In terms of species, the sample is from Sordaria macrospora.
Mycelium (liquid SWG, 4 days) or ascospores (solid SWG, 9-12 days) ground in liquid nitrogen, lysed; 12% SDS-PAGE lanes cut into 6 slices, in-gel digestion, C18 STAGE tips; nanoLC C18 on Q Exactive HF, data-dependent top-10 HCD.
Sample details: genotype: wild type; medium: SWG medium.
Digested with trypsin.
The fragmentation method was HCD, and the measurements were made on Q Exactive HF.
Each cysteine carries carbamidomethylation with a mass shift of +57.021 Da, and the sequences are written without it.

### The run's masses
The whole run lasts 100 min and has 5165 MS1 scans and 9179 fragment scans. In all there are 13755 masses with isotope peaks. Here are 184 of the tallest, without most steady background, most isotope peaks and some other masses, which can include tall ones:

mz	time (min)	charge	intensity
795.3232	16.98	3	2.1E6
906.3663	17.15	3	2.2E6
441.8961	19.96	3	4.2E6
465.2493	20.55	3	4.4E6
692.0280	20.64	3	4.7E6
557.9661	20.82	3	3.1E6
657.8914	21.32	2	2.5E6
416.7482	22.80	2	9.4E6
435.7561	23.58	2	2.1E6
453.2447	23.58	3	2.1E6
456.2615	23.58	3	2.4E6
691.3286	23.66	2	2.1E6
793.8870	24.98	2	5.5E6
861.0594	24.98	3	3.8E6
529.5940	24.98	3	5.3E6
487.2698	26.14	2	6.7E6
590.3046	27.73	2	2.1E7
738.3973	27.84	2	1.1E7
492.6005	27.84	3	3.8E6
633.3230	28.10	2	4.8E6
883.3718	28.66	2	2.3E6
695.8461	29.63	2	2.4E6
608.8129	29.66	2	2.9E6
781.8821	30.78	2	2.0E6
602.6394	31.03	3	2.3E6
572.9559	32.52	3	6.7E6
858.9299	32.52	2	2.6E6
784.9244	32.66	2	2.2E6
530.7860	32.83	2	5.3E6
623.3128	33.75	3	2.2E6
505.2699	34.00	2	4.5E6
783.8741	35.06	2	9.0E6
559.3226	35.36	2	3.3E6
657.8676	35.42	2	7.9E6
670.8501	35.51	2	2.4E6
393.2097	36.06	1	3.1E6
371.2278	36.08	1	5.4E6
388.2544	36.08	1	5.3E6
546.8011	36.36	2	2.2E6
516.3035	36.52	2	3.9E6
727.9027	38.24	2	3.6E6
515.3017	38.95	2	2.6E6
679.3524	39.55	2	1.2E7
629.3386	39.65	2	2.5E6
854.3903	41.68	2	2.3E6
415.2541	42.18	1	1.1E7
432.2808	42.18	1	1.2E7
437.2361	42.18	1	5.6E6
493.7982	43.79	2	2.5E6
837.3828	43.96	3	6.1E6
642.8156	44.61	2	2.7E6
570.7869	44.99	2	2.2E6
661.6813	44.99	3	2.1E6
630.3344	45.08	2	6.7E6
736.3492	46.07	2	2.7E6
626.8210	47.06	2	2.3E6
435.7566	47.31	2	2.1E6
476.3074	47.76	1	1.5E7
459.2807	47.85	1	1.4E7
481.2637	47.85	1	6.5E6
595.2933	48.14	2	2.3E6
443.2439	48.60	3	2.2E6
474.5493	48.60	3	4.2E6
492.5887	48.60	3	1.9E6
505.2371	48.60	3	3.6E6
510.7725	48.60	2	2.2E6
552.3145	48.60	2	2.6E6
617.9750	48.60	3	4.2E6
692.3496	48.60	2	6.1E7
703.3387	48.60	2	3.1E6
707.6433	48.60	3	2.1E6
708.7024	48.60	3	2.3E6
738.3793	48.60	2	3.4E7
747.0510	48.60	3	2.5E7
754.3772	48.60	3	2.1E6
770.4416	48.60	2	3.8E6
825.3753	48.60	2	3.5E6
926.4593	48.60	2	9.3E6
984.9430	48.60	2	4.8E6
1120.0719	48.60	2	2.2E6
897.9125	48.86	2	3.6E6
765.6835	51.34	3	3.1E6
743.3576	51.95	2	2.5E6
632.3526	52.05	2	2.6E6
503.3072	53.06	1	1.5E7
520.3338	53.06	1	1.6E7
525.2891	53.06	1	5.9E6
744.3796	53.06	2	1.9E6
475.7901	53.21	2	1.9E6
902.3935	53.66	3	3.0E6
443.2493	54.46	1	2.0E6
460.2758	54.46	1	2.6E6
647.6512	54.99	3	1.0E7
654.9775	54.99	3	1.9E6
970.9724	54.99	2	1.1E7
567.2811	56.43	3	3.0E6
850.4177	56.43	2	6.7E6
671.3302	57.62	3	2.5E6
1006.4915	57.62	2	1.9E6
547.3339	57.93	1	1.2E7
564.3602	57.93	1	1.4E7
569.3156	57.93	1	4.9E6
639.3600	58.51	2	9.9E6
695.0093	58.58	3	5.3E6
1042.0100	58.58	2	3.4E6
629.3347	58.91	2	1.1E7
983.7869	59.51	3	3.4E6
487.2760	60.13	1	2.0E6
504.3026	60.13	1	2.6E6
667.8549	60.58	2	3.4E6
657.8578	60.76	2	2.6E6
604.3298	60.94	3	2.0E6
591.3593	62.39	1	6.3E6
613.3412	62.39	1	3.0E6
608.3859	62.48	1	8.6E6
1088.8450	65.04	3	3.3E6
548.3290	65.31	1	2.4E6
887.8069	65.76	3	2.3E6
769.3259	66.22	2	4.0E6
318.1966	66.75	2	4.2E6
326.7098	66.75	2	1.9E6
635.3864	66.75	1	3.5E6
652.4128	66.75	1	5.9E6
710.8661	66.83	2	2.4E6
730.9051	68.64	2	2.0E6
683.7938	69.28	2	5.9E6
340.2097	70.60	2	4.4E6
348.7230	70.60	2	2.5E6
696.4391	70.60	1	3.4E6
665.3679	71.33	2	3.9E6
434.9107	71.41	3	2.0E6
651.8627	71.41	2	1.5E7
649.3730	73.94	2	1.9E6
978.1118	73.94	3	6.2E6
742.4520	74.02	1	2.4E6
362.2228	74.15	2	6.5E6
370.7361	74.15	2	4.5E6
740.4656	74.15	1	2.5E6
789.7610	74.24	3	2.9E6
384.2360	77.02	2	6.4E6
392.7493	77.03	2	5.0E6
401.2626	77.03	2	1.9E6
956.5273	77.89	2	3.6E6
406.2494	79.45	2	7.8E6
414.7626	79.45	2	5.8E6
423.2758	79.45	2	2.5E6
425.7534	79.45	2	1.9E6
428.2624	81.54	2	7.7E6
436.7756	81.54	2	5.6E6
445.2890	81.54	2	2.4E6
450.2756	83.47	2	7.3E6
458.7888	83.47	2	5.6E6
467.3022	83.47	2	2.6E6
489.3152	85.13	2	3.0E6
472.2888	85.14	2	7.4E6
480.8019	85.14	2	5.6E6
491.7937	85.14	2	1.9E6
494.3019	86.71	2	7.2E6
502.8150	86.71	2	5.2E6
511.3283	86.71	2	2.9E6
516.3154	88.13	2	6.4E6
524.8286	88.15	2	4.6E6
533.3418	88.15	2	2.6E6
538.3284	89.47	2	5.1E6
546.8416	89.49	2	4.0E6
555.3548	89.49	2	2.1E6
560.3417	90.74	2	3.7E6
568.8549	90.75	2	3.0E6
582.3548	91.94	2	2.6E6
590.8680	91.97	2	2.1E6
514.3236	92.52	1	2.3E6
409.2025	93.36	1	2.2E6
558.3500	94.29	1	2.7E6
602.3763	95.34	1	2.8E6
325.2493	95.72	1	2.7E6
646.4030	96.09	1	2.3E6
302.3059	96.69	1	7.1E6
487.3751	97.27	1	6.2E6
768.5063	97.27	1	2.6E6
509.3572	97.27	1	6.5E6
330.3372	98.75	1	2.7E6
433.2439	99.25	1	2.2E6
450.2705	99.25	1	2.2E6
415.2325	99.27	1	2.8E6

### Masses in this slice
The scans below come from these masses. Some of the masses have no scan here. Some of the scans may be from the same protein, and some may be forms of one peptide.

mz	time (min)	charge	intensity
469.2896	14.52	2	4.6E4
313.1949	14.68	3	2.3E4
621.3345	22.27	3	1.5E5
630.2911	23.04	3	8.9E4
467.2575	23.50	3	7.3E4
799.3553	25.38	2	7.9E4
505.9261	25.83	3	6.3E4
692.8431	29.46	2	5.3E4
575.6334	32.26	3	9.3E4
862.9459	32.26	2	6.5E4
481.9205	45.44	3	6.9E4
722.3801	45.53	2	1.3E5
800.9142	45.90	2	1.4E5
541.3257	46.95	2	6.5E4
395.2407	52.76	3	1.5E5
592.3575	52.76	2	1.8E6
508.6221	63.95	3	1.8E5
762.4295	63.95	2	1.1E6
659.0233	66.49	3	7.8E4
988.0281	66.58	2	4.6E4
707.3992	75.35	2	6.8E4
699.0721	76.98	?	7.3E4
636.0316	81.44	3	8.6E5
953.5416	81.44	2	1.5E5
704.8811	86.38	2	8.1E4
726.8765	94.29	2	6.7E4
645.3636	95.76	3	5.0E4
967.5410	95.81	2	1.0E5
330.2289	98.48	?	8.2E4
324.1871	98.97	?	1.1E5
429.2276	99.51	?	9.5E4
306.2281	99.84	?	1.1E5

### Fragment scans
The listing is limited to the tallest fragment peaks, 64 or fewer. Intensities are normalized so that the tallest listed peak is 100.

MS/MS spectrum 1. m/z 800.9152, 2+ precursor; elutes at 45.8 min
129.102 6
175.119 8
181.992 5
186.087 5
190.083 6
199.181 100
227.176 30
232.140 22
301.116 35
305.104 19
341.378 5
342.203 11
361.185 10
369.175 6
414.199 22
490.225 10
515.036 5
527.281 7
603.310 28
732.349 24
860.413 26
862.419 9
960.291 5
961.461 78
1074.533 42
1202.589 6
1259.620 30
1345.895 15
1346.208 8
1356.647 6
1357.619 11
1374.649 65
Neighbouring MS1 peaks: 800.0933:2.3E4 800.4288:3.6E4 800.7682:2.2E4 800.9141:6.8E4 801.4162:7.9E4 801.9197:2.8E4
Annotated peaks: a2 at 199.18; y8 at 961.46; y12 at 1374.65; y9 at 1074.53; DGQ internal at 301.12; b2 at 227.18; y11 at 1259.62; y5 at 603.31; y7 at 860.41; y6 at 732.35; IDGQ internal at 414.20; y2 at 232.14; b3 at 342.20; y12-NH3 at 1357.62; y4 at 490.23; y3 at 361.19; y1 at 175.12; b5 at 527.28; y12-H2O at 1356.65; y10 at 1202.59; GQ internal at 186.09
Peptide call: LIDGQLTQELEEGR
How sure: 99%
Source protein: Nucleoporin Nup159/Nup146 N-terminal domain-containing protein (SMACR_04904, A0A8S8ZPS7)

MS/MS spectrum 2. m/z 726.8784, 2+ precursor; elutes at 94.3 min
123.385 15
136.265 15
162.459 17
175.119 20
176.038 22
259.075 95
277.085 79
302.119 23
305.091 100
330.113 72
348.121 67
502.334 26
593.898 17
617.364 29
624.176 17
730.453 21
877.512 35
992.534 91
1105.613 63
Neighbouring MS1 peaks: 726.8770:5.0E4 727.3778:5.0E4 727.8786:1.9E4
Annotated peaks: b2-H2O at 259.08; y8 at 992.53; b2 at 277.09; b3-H2O at 330.11; b3 at 348.12; y9 at 1105.61; y7 at 877.51; y5 at 617.36; y4 at 502.33; b1 at 176.04; y6 at 730.45; y1 at 175.12
Peptide call: [Formyl]-M[Oxidation]TALDFIDTLIR
How sure: 90%
Source protein: Elongation factor 3 (SMACR_03040, A0A8S8ZNZ7)

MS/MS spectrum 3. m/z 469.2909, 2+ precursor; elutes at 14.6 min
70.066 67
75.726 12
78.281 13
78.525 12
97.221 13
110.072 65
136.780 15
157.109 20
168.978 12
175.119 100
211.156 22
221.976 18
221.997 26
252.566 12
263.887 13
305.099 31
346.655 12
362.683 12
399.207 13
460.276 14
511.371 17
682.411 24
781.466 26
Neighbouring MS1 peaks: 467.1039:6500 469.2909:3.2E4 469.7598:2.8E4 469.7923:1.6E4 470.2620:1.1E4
Annotated peaks: y1 at 175.12; immonium H at 110.07; y7 at 781.47; y6 at 682.41; y1-H2O at 157.11; p-H2O 2+ at 460.28; y3 at 399.21
Peptide call: RVIGIHSR
How sure: 98%
Source protein: Elongation factor 3 (SMACR_03040, A0A8S8ZNZ7)

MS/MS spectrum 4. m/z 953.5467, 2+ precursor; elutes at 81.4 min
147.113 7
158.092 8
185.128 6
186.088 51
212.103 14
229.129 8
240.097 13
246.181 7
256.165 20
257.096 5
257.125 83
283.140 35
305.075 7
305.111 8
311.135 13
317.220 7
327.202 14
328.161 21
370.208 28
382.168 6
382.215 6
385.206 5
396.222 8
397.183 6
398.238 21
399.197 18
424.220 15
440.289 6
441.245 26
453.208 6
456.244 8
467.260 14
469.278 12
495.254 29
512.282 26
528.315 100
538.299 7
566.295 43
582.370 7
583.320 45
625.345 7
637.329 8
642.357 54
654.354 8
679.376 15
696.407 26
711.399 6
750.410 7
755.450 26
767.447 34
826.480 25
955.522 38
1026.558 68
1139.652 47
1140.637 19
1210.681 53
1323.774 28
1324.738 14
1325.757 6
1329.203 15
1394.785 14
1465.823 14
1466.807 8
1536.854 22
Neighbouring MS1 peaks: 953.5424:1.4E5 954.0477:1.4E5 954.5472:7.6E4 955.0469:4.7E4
Annotated peaks: y5 at 528.32; b3 at 257.13; y10 at 1026.56; y6 at 642.36; y12 at 1210.68; b2 at 186.09; y11 at 1139.65; b7 at 583.32; b7-NH3 at 566.30; y9 at 955.52; PNA internal at 283.14; b9 at 767.45; b6-NH3 at 495.25; b4 at 370.21; y13 at 1323.77; y7 at 755.45; b8 at 696.41; b6 at 512.28; b5 at 441.25; y8 at 826.48; y16 at 1536.85; AAI internal at 256.17; b8-NH3 at 679.38; b5-NH3 at 424.22; AAIA internal at 327.20; y15 at 1465.82; y14 at 1394.79; NP internal at 212.10; b3-NH3 at 240.10; a3 at 229.13; a2 at 158.09; AINP internal at 396.22; b9-NH3 at 750.41; y3 at 317.22; y2 at 246.18; y1 at 147.11; NPNA internal at 397.18; AI internal at 185.13; AIAE internal at 385.21
Peptide call: NAAIAAALAIAEAINPNAVK
How sure: 99%
Source protein: Elongation factor 3 (SMACR_03040, A0A8S8ZNZ7)

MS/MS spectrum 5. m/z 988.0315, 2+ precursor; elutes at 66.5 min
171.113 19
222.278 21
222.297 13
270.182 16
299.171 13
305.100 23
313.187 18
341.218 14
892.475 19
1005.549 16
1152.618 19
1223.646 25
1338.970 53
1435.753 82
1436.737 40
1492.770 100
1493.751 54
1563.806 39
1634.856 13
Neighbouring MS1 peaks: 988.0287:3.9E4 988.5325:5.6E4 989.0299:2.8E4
Annotated peaks: y14 at 1492.77; y13 at 1435.75; y15 at 1563.81; y11 at 1223.65; y8 at 892.48; b2 at 171.11; y10 at 1152.62; VAAA internal at 313.19; y9 at 1005.55; b3 at 270.18; b4 at 341.22; y16 at 1634.86
Peptide call: GLVAAAGPDAFIISTTESVR
How sure: 99%
Source protein: Nucleoporin Nup159/Nup146 N-terminal domain-containing protein (SMACR_04904, A0A8S8ZPS7)

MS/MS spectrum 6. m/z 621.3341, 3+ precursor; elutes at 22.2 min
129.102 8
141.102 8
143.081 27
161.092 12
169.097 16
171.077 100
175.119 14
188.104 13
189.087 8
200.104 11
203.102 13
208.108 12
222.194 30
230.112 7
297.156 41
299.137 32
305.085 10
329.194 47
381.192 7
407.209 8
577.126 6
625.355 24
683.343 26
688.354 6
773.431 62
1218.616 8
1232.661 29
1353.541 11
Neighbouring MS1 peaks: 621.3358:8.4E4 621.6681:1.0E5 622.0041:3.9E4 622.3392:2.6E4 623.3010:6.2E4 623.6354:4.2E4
Annotated peaks: b2-H2O at 171.08; y14 2+ at 773.43; y3 at 329.19; QPA internal at 297.16; b3-H2O at 299.14; y6 at 683.34; y11 2+ at 625.36; PA internal at 169.10; y1 at 175.12; a2 at 161.09; AQ internal at 200.10; b2 at 189.09; PA-CO internal at 141.10; TQ internal at 230.11
Peptide call: STQPAQPSLLRPQEGPR
How sure: 90%
Source protein: Nucleoporin Nup159/Nup146 N-terminal domain-containing protein (SMACR_04904, A0A8S8ZPS7)

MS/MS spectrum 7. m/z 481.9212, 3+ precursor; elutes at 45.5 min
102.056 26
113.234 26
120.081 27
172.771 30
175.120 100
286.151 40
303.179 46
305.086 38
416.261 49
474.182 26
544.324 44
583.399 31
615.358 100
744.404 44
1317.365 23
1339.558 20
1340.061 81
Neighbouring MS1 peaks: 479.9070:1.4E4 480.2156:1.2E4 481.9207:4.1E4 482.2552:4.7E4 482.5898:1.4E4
Annotated peaks: y1 at 175.12; y5 at 615.36; y3 at 416.26; y2 at 303.18; y4 at 544.32; y6 at 744.40; y2-NH3 at 286.15; b5 at 474.18; immonium E at 102.06
Peptide call: SGDVDLLEAQIQR
How sure: 99%
Source protein: Nucleoporin Nup159/Nup146 N-terminal domain-containing protein (SMACR_04904, A0A8S8ZPS7)

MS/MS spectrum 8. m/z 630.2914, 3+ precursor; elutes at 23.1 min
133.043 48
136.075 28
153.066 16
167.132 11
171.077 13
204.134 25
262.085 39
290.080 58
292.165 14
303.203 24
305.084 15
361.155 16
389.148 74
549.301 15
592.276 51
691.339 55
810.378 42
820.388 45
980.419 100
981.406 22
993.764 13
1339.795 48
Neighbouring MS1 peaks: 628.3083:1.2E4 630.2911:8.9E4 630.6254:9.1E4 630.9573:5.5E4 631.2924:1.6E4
Annotated peaks: y8 at 980.42; VCE internal at 389.15; CE internal at 290.08; y6 at 691.34; y5 at 592.28; immonium C(cam) at 133.04; y7 at 820.39; b7 at 810.38; CT internal at 262.09; immonium Y at 136.08; y2 at 204.13; y3 at 303.20; TVC internal at 361.16; b5 at 549.30; b2 at 292.17
Peptide call: YKGTVCTVCEVCEVGK
How sure: 99%
Source protein: Coatomer subunit alpha (SMACR_03535, A0A8S8ZZB5)

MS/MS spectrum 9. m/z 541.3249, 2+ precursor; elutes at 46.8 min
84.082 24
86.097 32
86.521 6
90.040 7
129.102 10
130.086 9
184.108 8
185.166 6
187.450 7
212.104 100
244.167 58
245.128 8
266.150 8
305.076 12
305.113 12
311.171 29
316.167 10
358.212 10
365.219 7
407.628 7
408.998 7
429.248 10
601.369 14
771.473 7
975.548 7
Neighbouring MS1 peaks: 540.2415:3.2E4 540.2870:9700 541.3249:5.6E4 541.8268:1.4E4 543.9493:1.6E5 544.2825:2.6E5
Annotated peaks: b2 at 212.10; y2 at 244.17; immonium L/I at 86.10; b3 at 311.17; immonium K-NH3 at 84.08; y5 at 601.37; APF internal at 316.17; y1-H2O at 129.10; PFL internal at 358.21; APFL internal at 429.25; y1-NH3 at 130.09; a2 at 184.11; PF internal at 245.13; y7 at 771.47
Peptide call: PNVVAPFLPK
How sure: 80%
Source protein: Elongation factor 3 (SMACR_03040, A0A8S8ZNZ7), if the peptide is right

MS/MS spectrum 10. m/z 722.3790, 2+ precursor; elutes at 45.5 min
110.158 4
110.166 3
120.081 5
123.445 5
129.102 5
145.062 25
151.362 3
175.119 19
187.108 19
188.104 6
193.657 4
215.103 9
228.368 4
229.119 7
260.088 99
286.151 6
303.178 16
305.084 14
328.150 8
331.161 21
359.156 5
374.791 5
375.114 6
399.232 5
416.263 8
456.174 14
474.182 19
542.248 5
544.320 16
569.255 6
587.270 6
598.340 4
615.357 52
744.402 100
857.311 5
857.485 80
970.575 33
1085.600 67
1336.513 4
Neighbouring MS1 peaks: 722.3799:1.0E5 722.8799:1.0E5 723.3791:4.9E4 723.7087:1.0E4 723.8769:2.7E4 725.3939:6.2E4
Same neutral mass as scan 7, at another charge and at about the same time. Recurring here: scan 7's b5, y1, y2, y3, y4, y5 and y6.
Annotated peaks: y6 at 744.40; b3 at 260.09; y7 at 857.49; y9 at 1085.60; y5 at 615.36; y8 at 970.58; b2 at 145.06; a4 at 331.16; b5 at 474.18; DV-CO internal at 187.11; y1 at 175.12; y4 at 544.32; y2 at 303.18; b5-H2O at 456.17; DV internal at 215.10; y3 at 416.26; DL internal at 229.12; b6-H2O at 569.26; y2-NH3 at 286.15; b6 at 587.27; b4 at 359.16; y3-NH3 at 399.23; y5-NH3 at 598.34
Peptide call: SGDVDLLEAQIQR
How sure: 99%
Source protein: Nucleoporin Nup159/Nup146 N-terminal domain-containing protein (SMACR_04904, A0A8S8ZPS7)

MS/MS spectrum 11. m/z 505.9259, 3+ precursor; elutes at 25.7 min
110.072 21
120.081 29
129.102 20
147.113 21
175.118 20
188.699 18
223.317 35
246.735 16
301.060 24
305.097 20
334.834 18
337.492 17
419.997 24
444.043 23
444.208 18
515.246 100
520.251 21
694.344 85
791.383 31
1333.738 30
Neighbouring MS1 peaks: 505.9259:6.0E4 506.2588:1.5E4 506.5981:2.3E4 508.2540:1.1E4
Annotated peaks: b5 at 515.25; y6 at 694.34; immonium F at 120.08; y1 at 147.11; y1-H2O at 129.10; b4 at 444.21
Peptide call: KAEDAPLPPDFTSK
How sure: 90%
Source protein: Nucleoporin Nup159/Nup146 N-terminal domain-containing protein (SMACR_04904, A0A8S8ZPS7)

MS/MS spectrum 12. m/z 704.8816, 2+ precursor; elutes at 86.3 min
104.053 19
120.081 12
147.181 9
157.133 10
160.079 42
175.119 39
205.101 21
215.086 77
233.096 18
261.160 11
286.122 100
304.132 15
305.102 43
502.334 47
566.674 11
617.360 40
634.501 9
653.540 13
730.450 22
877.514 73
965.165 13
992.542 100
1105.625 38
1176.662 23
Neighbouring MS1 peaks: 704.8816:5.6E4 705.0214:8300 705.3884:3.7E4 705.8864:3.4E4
Against scan 2, this peptide measures about 43.99 Da lighter. Recurring here: scan 2's y1, y4, y5, y6, y7, y8 and y9. Shifted by that mass: that scan's b2 to 233.10, b3 to 304.13.
Annotated peaks: b3-H2O at 286.12; y8 at 992.54; b2-H2O at 215.09; y7 at 877.51; y4 at 502.33; y5 at 617.36; y1 at 175.12; y9 at 1105.63; y10 at 1176.66; y6 at 730.45; a2 at 205.10; immonium M at 104.05; b2 at 233.10; b3 at 304.13; immonium F at 120.08; FI internal at 261.16
Peptide call: MTALDFIDTLIR
How sure: 99%
Source protein: Elongation factor 3 (SMACR_03040, A0A8S8ZNZ7)

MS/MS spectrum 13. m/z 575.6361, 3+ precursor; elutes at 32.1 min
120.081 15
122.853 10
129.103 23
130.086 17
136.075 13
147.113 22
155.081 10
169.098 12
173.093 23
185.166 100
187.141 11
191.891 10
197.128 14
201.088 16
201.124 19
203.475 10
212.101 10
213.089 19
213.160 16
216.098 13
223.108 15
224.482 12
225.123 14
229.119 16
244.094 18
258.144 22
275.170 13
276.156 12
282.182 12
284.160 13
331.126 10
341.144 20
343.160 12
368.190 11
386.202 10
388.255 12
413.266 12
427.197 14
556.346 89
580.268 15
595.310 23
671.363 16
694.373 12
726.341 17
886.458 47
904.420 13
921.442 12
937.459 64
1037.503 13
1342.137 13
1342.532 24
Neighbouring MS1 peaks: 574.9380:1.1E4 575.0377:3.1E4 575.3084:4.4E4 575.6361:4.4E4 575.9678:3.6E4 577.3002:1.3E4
Annotated peaks: y5 at 556.35; y8 at 886.46; y1-H2O at 129.10; y2-NH3 at 258.14; y1 at 147.11; PDQ internal at 341.14; b7 at 726.34; y1-NH3 at 130.09; y6 at 671.36; b6-H2O at 580.27; b2-NH3 at 225.12; b10-NH3 at 1037.50; y2 at 275.17; PAL internal at 282.18; y3 at 388.26; b4-H2O at 368.19; SQD internal at 331.13; b4 at 386.20
Peptide call: QLGSPDQLSQDPALQK
How sure: 99%
Source protein: Coatomer subunit alpha (SMACR_03535, A0A8S8ZZB5)

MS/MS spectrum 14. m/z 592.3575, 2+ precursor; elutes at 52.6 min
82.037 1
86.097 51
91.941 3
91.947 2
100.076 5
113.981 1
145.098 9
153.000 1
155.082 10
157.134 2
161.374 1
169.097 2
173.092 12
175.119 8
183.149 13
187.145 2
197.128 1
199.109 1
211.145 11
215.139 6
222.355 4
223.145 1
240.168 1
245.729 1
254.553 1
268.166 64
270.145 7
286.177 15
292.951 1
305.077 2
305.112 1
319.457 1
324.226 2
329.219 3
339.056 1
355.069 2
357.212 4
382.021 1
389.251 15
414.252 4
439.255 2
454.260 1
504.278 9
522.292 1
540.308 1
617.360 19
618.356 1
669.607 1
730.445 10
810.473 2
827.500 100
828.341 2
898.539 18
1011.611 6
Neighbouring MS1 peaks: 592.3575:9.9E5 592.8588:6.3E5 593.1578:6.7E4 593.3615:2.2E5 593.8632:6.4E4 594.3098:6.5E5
Annotated peaks: y7 at 827.50; b3-H2O at 268.17; immonium L/I at 86.10; y5 at 617.36; y8 at 898.54; b3 at 286.18; y3 at 389.25; PL-CO internal at 183.15; b2 at 173.09; PL internal at 211.15; b2-H2O at 155.08; y6 at 730.45; a2 at 145.10; y4 at 504.28; y1 at 175.12; TL internal at 215.14; y9 at 1011.61; y7 2+ at 414.25; b4 at 357.21; a4 at 329.22; y7-NH3 at 810.47; PLID internal at 439.26; PLI internal at 324.23; TL-CO internal at 187.15; AP internal at 169.10; TL-H2O internal at 197.13; b5 at 454.26
Peptide call: ATLAPLIDTIR
How sure: 99%
Source protein: Elongation factor 3 (SMACR_03040, A0A8S8ZNZ7)

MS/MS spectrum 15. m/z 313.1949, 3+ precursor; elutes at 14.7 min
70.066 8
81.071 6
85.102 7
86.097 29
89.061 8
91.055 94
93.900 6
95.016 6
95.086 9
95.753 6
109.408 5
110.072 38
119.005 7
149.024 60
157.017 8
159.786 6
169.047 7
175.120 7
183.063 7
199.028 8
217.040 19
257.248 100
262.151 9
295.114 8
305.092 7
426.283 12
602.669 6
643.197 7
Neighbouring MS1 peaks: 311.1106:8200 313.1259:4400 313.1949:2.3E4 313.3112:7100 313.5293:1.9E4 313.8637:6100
Annotated peaks: immonium H at 110.07; immonium L/I at 86.10; b4 at 426.28; y2 at 262.15; y1 at 175.12
Peptide call: RVIGIHSR
How sure: 90%
Source protein: Elongation factor 3 (SMACR_03040, A0A8S8ZNZ7)

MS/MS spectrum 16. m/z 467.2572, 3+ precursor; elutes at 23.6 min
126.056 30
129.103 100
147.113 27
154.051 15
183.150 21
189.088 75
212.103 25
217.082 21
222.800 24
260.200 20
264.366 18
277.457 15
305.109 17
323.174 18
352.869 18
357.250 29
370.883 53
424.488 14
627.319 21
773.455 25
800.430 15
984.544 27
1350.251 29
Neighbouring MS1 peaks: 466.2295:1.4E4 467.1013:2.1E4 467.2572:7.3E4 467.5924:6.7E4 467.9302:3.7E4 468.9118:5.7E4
Annotated peaks: y1-H2O at 129.10; a2 at 189.09; y3 at 357.25; y9 at 984.54; y1 at 147.11; y7 at 773.46; b2 at 217.08; y2 at 260.20
Peptide call: SEAKPNPFATPLK
How sure: 99%
Source protein: Nucleoporin Nup159/Nup146 N-terminal domain-containing protein (SMACR_04904, A0A8S8ZPS7)

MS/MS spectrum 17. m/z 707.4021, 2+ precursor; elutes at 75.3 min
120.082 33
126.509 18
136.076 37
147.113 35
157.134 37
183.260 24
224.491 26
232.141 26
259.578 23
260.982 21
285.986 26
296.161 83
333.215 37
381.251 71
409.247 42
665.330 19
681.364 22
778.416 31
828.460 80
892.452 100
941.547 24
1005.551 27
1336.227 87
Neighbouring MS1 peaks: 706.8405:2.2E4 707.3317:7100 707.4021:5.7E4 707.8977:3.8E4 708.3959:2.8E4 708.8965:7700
Annotated peaks: y8 at 892.45; b3 at 296.16; y8-CH4SO at 828.46; a4 at 381.25; b4 at 409.25; y3 at 333.22; y1 at 147.11; y7 at 778.42; y9 at 1005.55; y9-CH4SO at 941.55
Peptide call: [Gln->pyro-Glu]-QLALLNAM[Oxidation]NLSVK
How sure: 90%
Source protein: Coatomer subunit alpha (SMACR_03535, A0A8S8ZZB5)

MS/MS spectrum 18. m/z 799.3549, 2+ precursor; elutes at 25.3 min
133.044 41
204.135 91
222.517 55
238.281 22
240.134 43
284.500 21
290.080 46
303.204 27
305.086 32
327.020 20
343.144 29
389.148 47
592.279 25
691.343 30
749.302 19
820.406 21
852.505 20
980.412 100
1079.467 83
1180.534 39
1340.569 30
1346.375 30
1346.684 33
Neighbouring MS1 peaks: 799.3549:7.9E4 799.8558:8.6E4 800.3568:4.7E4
Compared with scan 8, the neutral mass is about 291.16 Da lighter. Recurring here: that scan's y2, y3, y5, y6 and y8.
Annotated peaks: y8 at 980.41; y2 at 204.14; y9 at 1079.47; VCE internal at 389.15; CE internal at 290.08; b3-H2O at 240.13; immonium C(cam) at 133.04; y10 at 1180.53; y11 at 1340.57; y6 at 691.34; y3 at 303.20; y5 at 592.28
Peptide call: GTVCTVCEVCEVGK
How sure: 99%
Source protein: Coatomer subunit alpha (SMACR_03535, A0A8S8ZZB5)

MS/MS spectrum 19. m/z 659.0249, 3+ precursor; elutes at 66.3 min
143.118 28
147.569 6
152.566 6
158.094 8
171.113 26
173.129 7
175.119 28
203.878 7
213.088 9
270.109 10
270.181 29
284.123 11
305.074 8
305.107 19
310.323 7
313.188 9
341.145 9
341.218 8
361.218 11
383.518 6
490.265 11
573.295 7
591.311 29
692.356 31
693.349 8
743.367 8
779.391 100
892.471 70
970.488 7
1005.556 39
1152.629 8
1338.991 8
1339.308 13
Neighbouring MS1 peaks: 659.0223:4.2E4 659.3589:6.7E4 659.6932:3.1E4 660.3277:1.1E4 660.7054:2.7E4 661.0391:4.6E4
Same neutral mass as scan 5, at another charge and at about the same time. Recurring here: scan 5's b2, b3, b4, y8, y9 and y10.
Annotated peaks: y7 at 779.39; y8 at 892.47; y9 at 1005.56; y6 at 692.36; y5 at 591.31; b3 at 270.18; a2 at 143.12; y1 at 175.12; b2 at 171.11; PDA internal at 284.12; y3 at 361.22; y4 at 490.27; GPD internal at 270.11; AGPD internal at 341.15; PD internal at 213.09; VAAA internal at 313.19; b4 at 341.22; y10 at 1152.63; y1-NH3 at 158.09; y5-H2O at 573.30; b11 at 970.49
Peptide call: GLVAAAGPDAFIISTTESVR
How sure: 99%
Source protein: Nucleoporin Nup159/Nup146 N-terminal domain-containing protein (SMACR_04904, A0A8S8ZPS7)

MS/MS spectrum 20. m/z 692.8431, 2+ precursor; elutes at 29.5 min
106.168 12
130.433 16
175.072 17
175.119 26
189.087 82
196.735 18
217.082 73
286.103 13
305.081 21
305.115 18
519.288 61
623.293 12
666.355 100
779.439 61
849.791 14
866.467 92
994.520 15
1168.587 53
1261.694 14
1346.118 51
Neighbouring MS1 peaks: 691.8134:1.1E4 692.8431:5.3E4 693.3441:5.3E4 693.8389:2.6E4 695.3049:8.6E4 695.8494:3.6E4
Annotated peaks: y6 at 666.36; y8 at 866.47; a2 at 189.09; b2 at 217.08; y7 at 779.44; y5 at 519.29; y11 at 1168.59; y1 at 175.12; SS internal at 175.07; y9 at 994.52; b3-H2O at 286.10
Peptide call: SESSQSLFSASVR
How sure: 99%
Source protein: Nucleoporin Nup159/Nup146 N-terminal domain-containing protein (SMACR_04904, A0A8S8ZPS7)

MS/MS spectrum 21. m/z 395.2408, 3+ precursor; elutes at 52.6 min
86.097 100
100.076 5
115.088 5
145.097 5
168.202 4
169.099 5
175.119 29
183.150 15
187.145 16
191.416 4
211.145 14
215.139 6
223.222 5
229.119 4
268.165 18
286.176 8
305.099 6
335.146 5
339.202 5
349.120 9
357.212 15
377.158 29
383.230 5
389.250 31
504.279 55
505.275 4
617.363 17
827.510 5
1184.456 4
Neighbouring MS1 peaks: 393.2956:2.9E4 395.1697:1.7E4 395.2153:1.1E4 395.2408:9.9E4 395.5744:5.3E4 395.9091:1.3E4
Same neutral mass as scan 14, in a different charge state and at about the same time. Shared peaks include scan 14's b3, b4, y1, y3, y4 and y5.
Annotated peaks: immonium L/I at 86.10; y4 at 504.28; y3 at 389.25; y1 at 175.12; b3-H2O at 268.17; y5 at 617.36; TL-CO internal at 187.15; PL-CO internal at 183.15; b4 at 357.21; PL internal at 211.15; b3 at 286.18; TL internal at 215.14; b4-H2O at 339.20; a2 at 145.10; AP internal at 169.10; TLAP internal at 383.23; ID internal at 229.12
Peptide call: ATLAPLIDTIR
How sure: 99%
Source protein: Elongation factor 3 (SMACR_03040, A0A8S8ZNZ7)

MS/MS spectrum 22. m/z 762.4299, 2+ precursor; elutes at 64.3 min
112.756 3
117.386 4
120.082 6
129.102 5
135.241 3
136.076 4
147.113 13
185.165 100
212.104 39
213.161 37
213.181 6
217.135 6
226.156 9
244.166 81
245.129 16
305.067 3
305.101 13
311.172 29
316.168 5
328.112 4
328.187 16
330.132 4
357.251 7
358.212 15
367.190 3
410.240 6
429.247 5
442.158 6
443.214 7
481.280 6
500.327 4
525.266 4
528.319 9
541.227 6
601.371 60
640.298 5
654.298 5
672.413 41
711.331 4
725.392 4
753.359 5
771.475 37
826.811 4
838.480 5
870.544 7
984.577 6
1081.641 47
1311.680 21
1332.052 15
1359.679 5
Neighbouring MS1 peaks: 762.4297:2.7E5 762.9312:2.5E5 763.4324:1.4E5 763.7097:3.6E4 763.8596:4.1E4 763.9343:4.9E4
Annotated peaks: a2 at 185.17; y2 at 244.17; y5 at 601.37; y10 at 1081.64; y6 at 672.41; PN internal at 212.10; b2 at 213.16; y7 at 771.48; PNV internal at 311.17; y12 at 1311.68; PF internal at 245.13; b3 at 328.19; PFL internal at 358.21; y1 at 147.11; y2-H2O at 226.16; y8 at 870.54; y3 at 357.25; b4 at 443.21; PNVVA internal at 481.28; PNVV internal at 410.24; PF-CO internal at 217.14; y9 at 984.58; immonium F at 120.08; DDPN internal at 442.16; y1-H2O at 129.10; APF internal at 316.17; b6 at 654.30; APFL internal at 429.25; DDP internal at 328.11; VDD internal at 330.13
Peptide call: LVDDPNVVAPFLPK
How sure: 99%
Source protein: Elongation factor 3 (SMACR_03040, A0A8S8ZNZ7)

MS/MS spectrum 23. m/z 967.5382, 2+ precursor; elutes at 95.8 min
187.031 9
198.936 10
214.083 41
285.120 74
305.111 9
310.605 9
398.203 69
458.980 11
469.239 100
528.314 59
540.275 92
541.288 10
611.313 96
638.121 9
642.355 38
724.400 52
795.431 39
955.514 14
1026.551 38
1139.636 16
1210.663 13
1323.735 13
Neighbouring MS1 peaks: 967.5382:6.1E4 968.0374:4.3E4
Compared with scan 4, the neutral mass is about 27.98 Da heavier. Shared peaks include that scan's y5, y6, y9, y10, y11 and y12. Shifted by that mass: scan 4's b5 to 469.24, b6 to 540.28, b7 to 611.31, b8 to 724.40, b9 to 795.43.
Annotated peaks: b5 at 469.24; b7 at 611.31; b6 at 540.28; b3 at 285.12; b4 at 398.20; y5 at 528.31; b8 at 724.40; b2 at 214.08; b9 at 795.43; y10 at 1026.55; y6 at 642.36; y11 at 1139.64; y9 at 955.51; y12 at 1210.66
Peptide call: [Formyl]-NAAIAAALAIAEAINPNAVK
How sure: 90%
Source protein: Elongation factor 3 (SMACR_03040, A0A8S8ZNZ7)

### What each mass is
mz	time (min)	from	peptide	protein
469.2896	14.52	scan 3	RVIGIHSR	Elongation factor 3 (A0A8S8ZNZ7)
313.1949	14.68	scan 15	RVIGIHSR	Elongation factor 3 (A0A8S8ZNZ7)
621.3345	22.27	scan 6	STQPAQPSLLRPQEGPR	Nucleoporin Nup159/Nup146 N-terminal domain-containing protein (A0A8S8ZPS7)
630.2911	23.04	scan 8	YKGTVCTVCEVCEVGK	Coatomer subunit alpha (A0A8S8ZZB5)
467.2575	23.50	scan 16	SEAKPNPFATPLK	Nucleoporin Nup159/Nup146 N-terminal domain-containing protein (A0A8S8ZPS7)
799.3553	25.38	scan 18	GTVCTVCEVCEVGK	Coatomer subunit alpha (A0A8S8ZZB5)
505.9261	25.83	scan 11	KAEDAPLPPDFTSK	Nucleoporin Nup159/Nup146 N-terminal domain-containing protein (A0A8S8ZPS7)
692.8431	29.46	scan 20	SESSQSLFSASVR	Nucleoporin Nup159/Nup146 N-terminal domain-containing protein (A0A8S8ZPS7)
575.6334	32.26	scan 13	QLGSPDQLSQDPALQK	Coatomer subunit alpha (A0A8S8ZZB5)
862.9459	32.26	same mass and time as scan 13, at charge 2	QLGSPDQLSQDPALQK	Coatomer subunit alpha (A0A8S8ZZB5)
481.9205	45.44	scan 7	SGDVDLLEAQIQR	Nucleoporin Nup159/Nup146 N-terminal domain-containing protein (A0A8S8ZPS7)
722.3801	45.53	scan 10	SGDVDLLEAQIQR	Nucleoporin Nup159/Nup146 N-terminal domain-containing protein (A0A8S8ZPS7)
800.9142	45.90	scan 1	LIDGQLTQELEEGR	Nucleoporin Nup159/Nup146 N-terminal domain-containing protein (A0A8S8ZPS7)
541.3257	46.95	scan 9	PNVVAPFLPK (uncertain)	Elongation factor 3 (A0A8S8ZNZ7), if the peptide is right
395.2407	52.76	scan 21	ATLAPLIDTIR	Elongation factor 3 (A0A8S8ZNZ7)
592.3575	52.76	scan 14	ATLAPLIDTIR	Elongation factor 3 (A0A8S8ZNZ7)
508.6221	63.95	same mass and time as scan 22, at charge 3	LVDDPNVVAPFLPK	Elongation factor 3 (A0A8S8ZNZ7)
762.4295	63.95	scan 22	LVDDPNVVAPFLPK	Elongation factor 3 (A0A8S8ZNZ7)
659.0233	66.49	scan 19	GLVAAAGPDAFIISTTESVR	Nucleoporin Nup159/Nup146 N-terminal domain-containing protein (A0A8S8ZPS7)
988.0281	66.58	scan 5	GLVAAAGPDAFIISTTESVR	Nucleoporin Nup159/Nup146 N-terminal domain-containing protein (A0A8S8ZPS7)
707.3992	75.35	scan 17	[Gln->pyro-Glu]-QLALLNAM[Oxidation]NLSVK	Coatomer subunit alpha (A0A8S8ZZB5)
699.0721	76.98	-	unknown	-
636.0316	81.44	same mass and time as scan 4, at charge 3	NAAIAAALAIAEAINPNAVK	Elongation factor 3 (A0A8S8ZNZ7)
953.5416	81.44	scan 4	NAAIAAALAIAEAINPNAVK	Elongation factor 3 (A0A8S8ZNZ7)
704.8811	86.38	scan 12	MTALDFIDTLIR	Elongation factor 3 (A0A8S8ZNZ7)
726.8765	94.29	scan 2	[Formyl]-M[Oxidation]TALDFIDTLIR	Elongation factor 3 (A0A8S8ZNZ7)
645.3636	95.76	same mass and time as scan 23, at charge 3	[Formyl]-NAAIAAALAIAEAINPNAVK	Elongation factor 3 (A0A8S8ZNZ7)
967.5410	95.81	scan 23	[Formyl]-NAAIAAALAIAEAINPNAVK	Elongation factor 3 (A0A8S8ZNZ7)
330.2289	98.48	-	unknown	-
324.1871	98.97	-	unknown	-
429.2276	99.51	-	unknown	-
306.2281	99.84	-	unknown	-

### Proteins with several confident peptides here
- Scans 1, 5, 6, 7, 10, 11, 16, 19 and 20: 7 peptides of Nucleoporin Nup159/Nup146 N-terminal domain-containing protein (SMACR_04904, A0A8S8ZPS7). These scans cover residues 64-83, 785-797, 867-880, 1053-1069, 1224-1237, 1362-1374 and 1421-1433 of its 1494 residues.
- Scans 2, 3, 4, 12, 14, 15, 21, 22 and 23: 5 peptides of Elongation factor 3 (SMACR_03040, A0A8S8ZNZ7). These scans cover residues 114-144, 153-164, 282-295 and 808-815 of its 1056 residues. Scan 9 may belong here too.
- Scans 8, 13, 17 and 18: 4 peptides of Coatomer subunit alpha (SMACR_03535, A0A8S8ZZB5). These scans cover residues 1070-1085, 1105-1117 and 1199-1214 of its 1223 residues.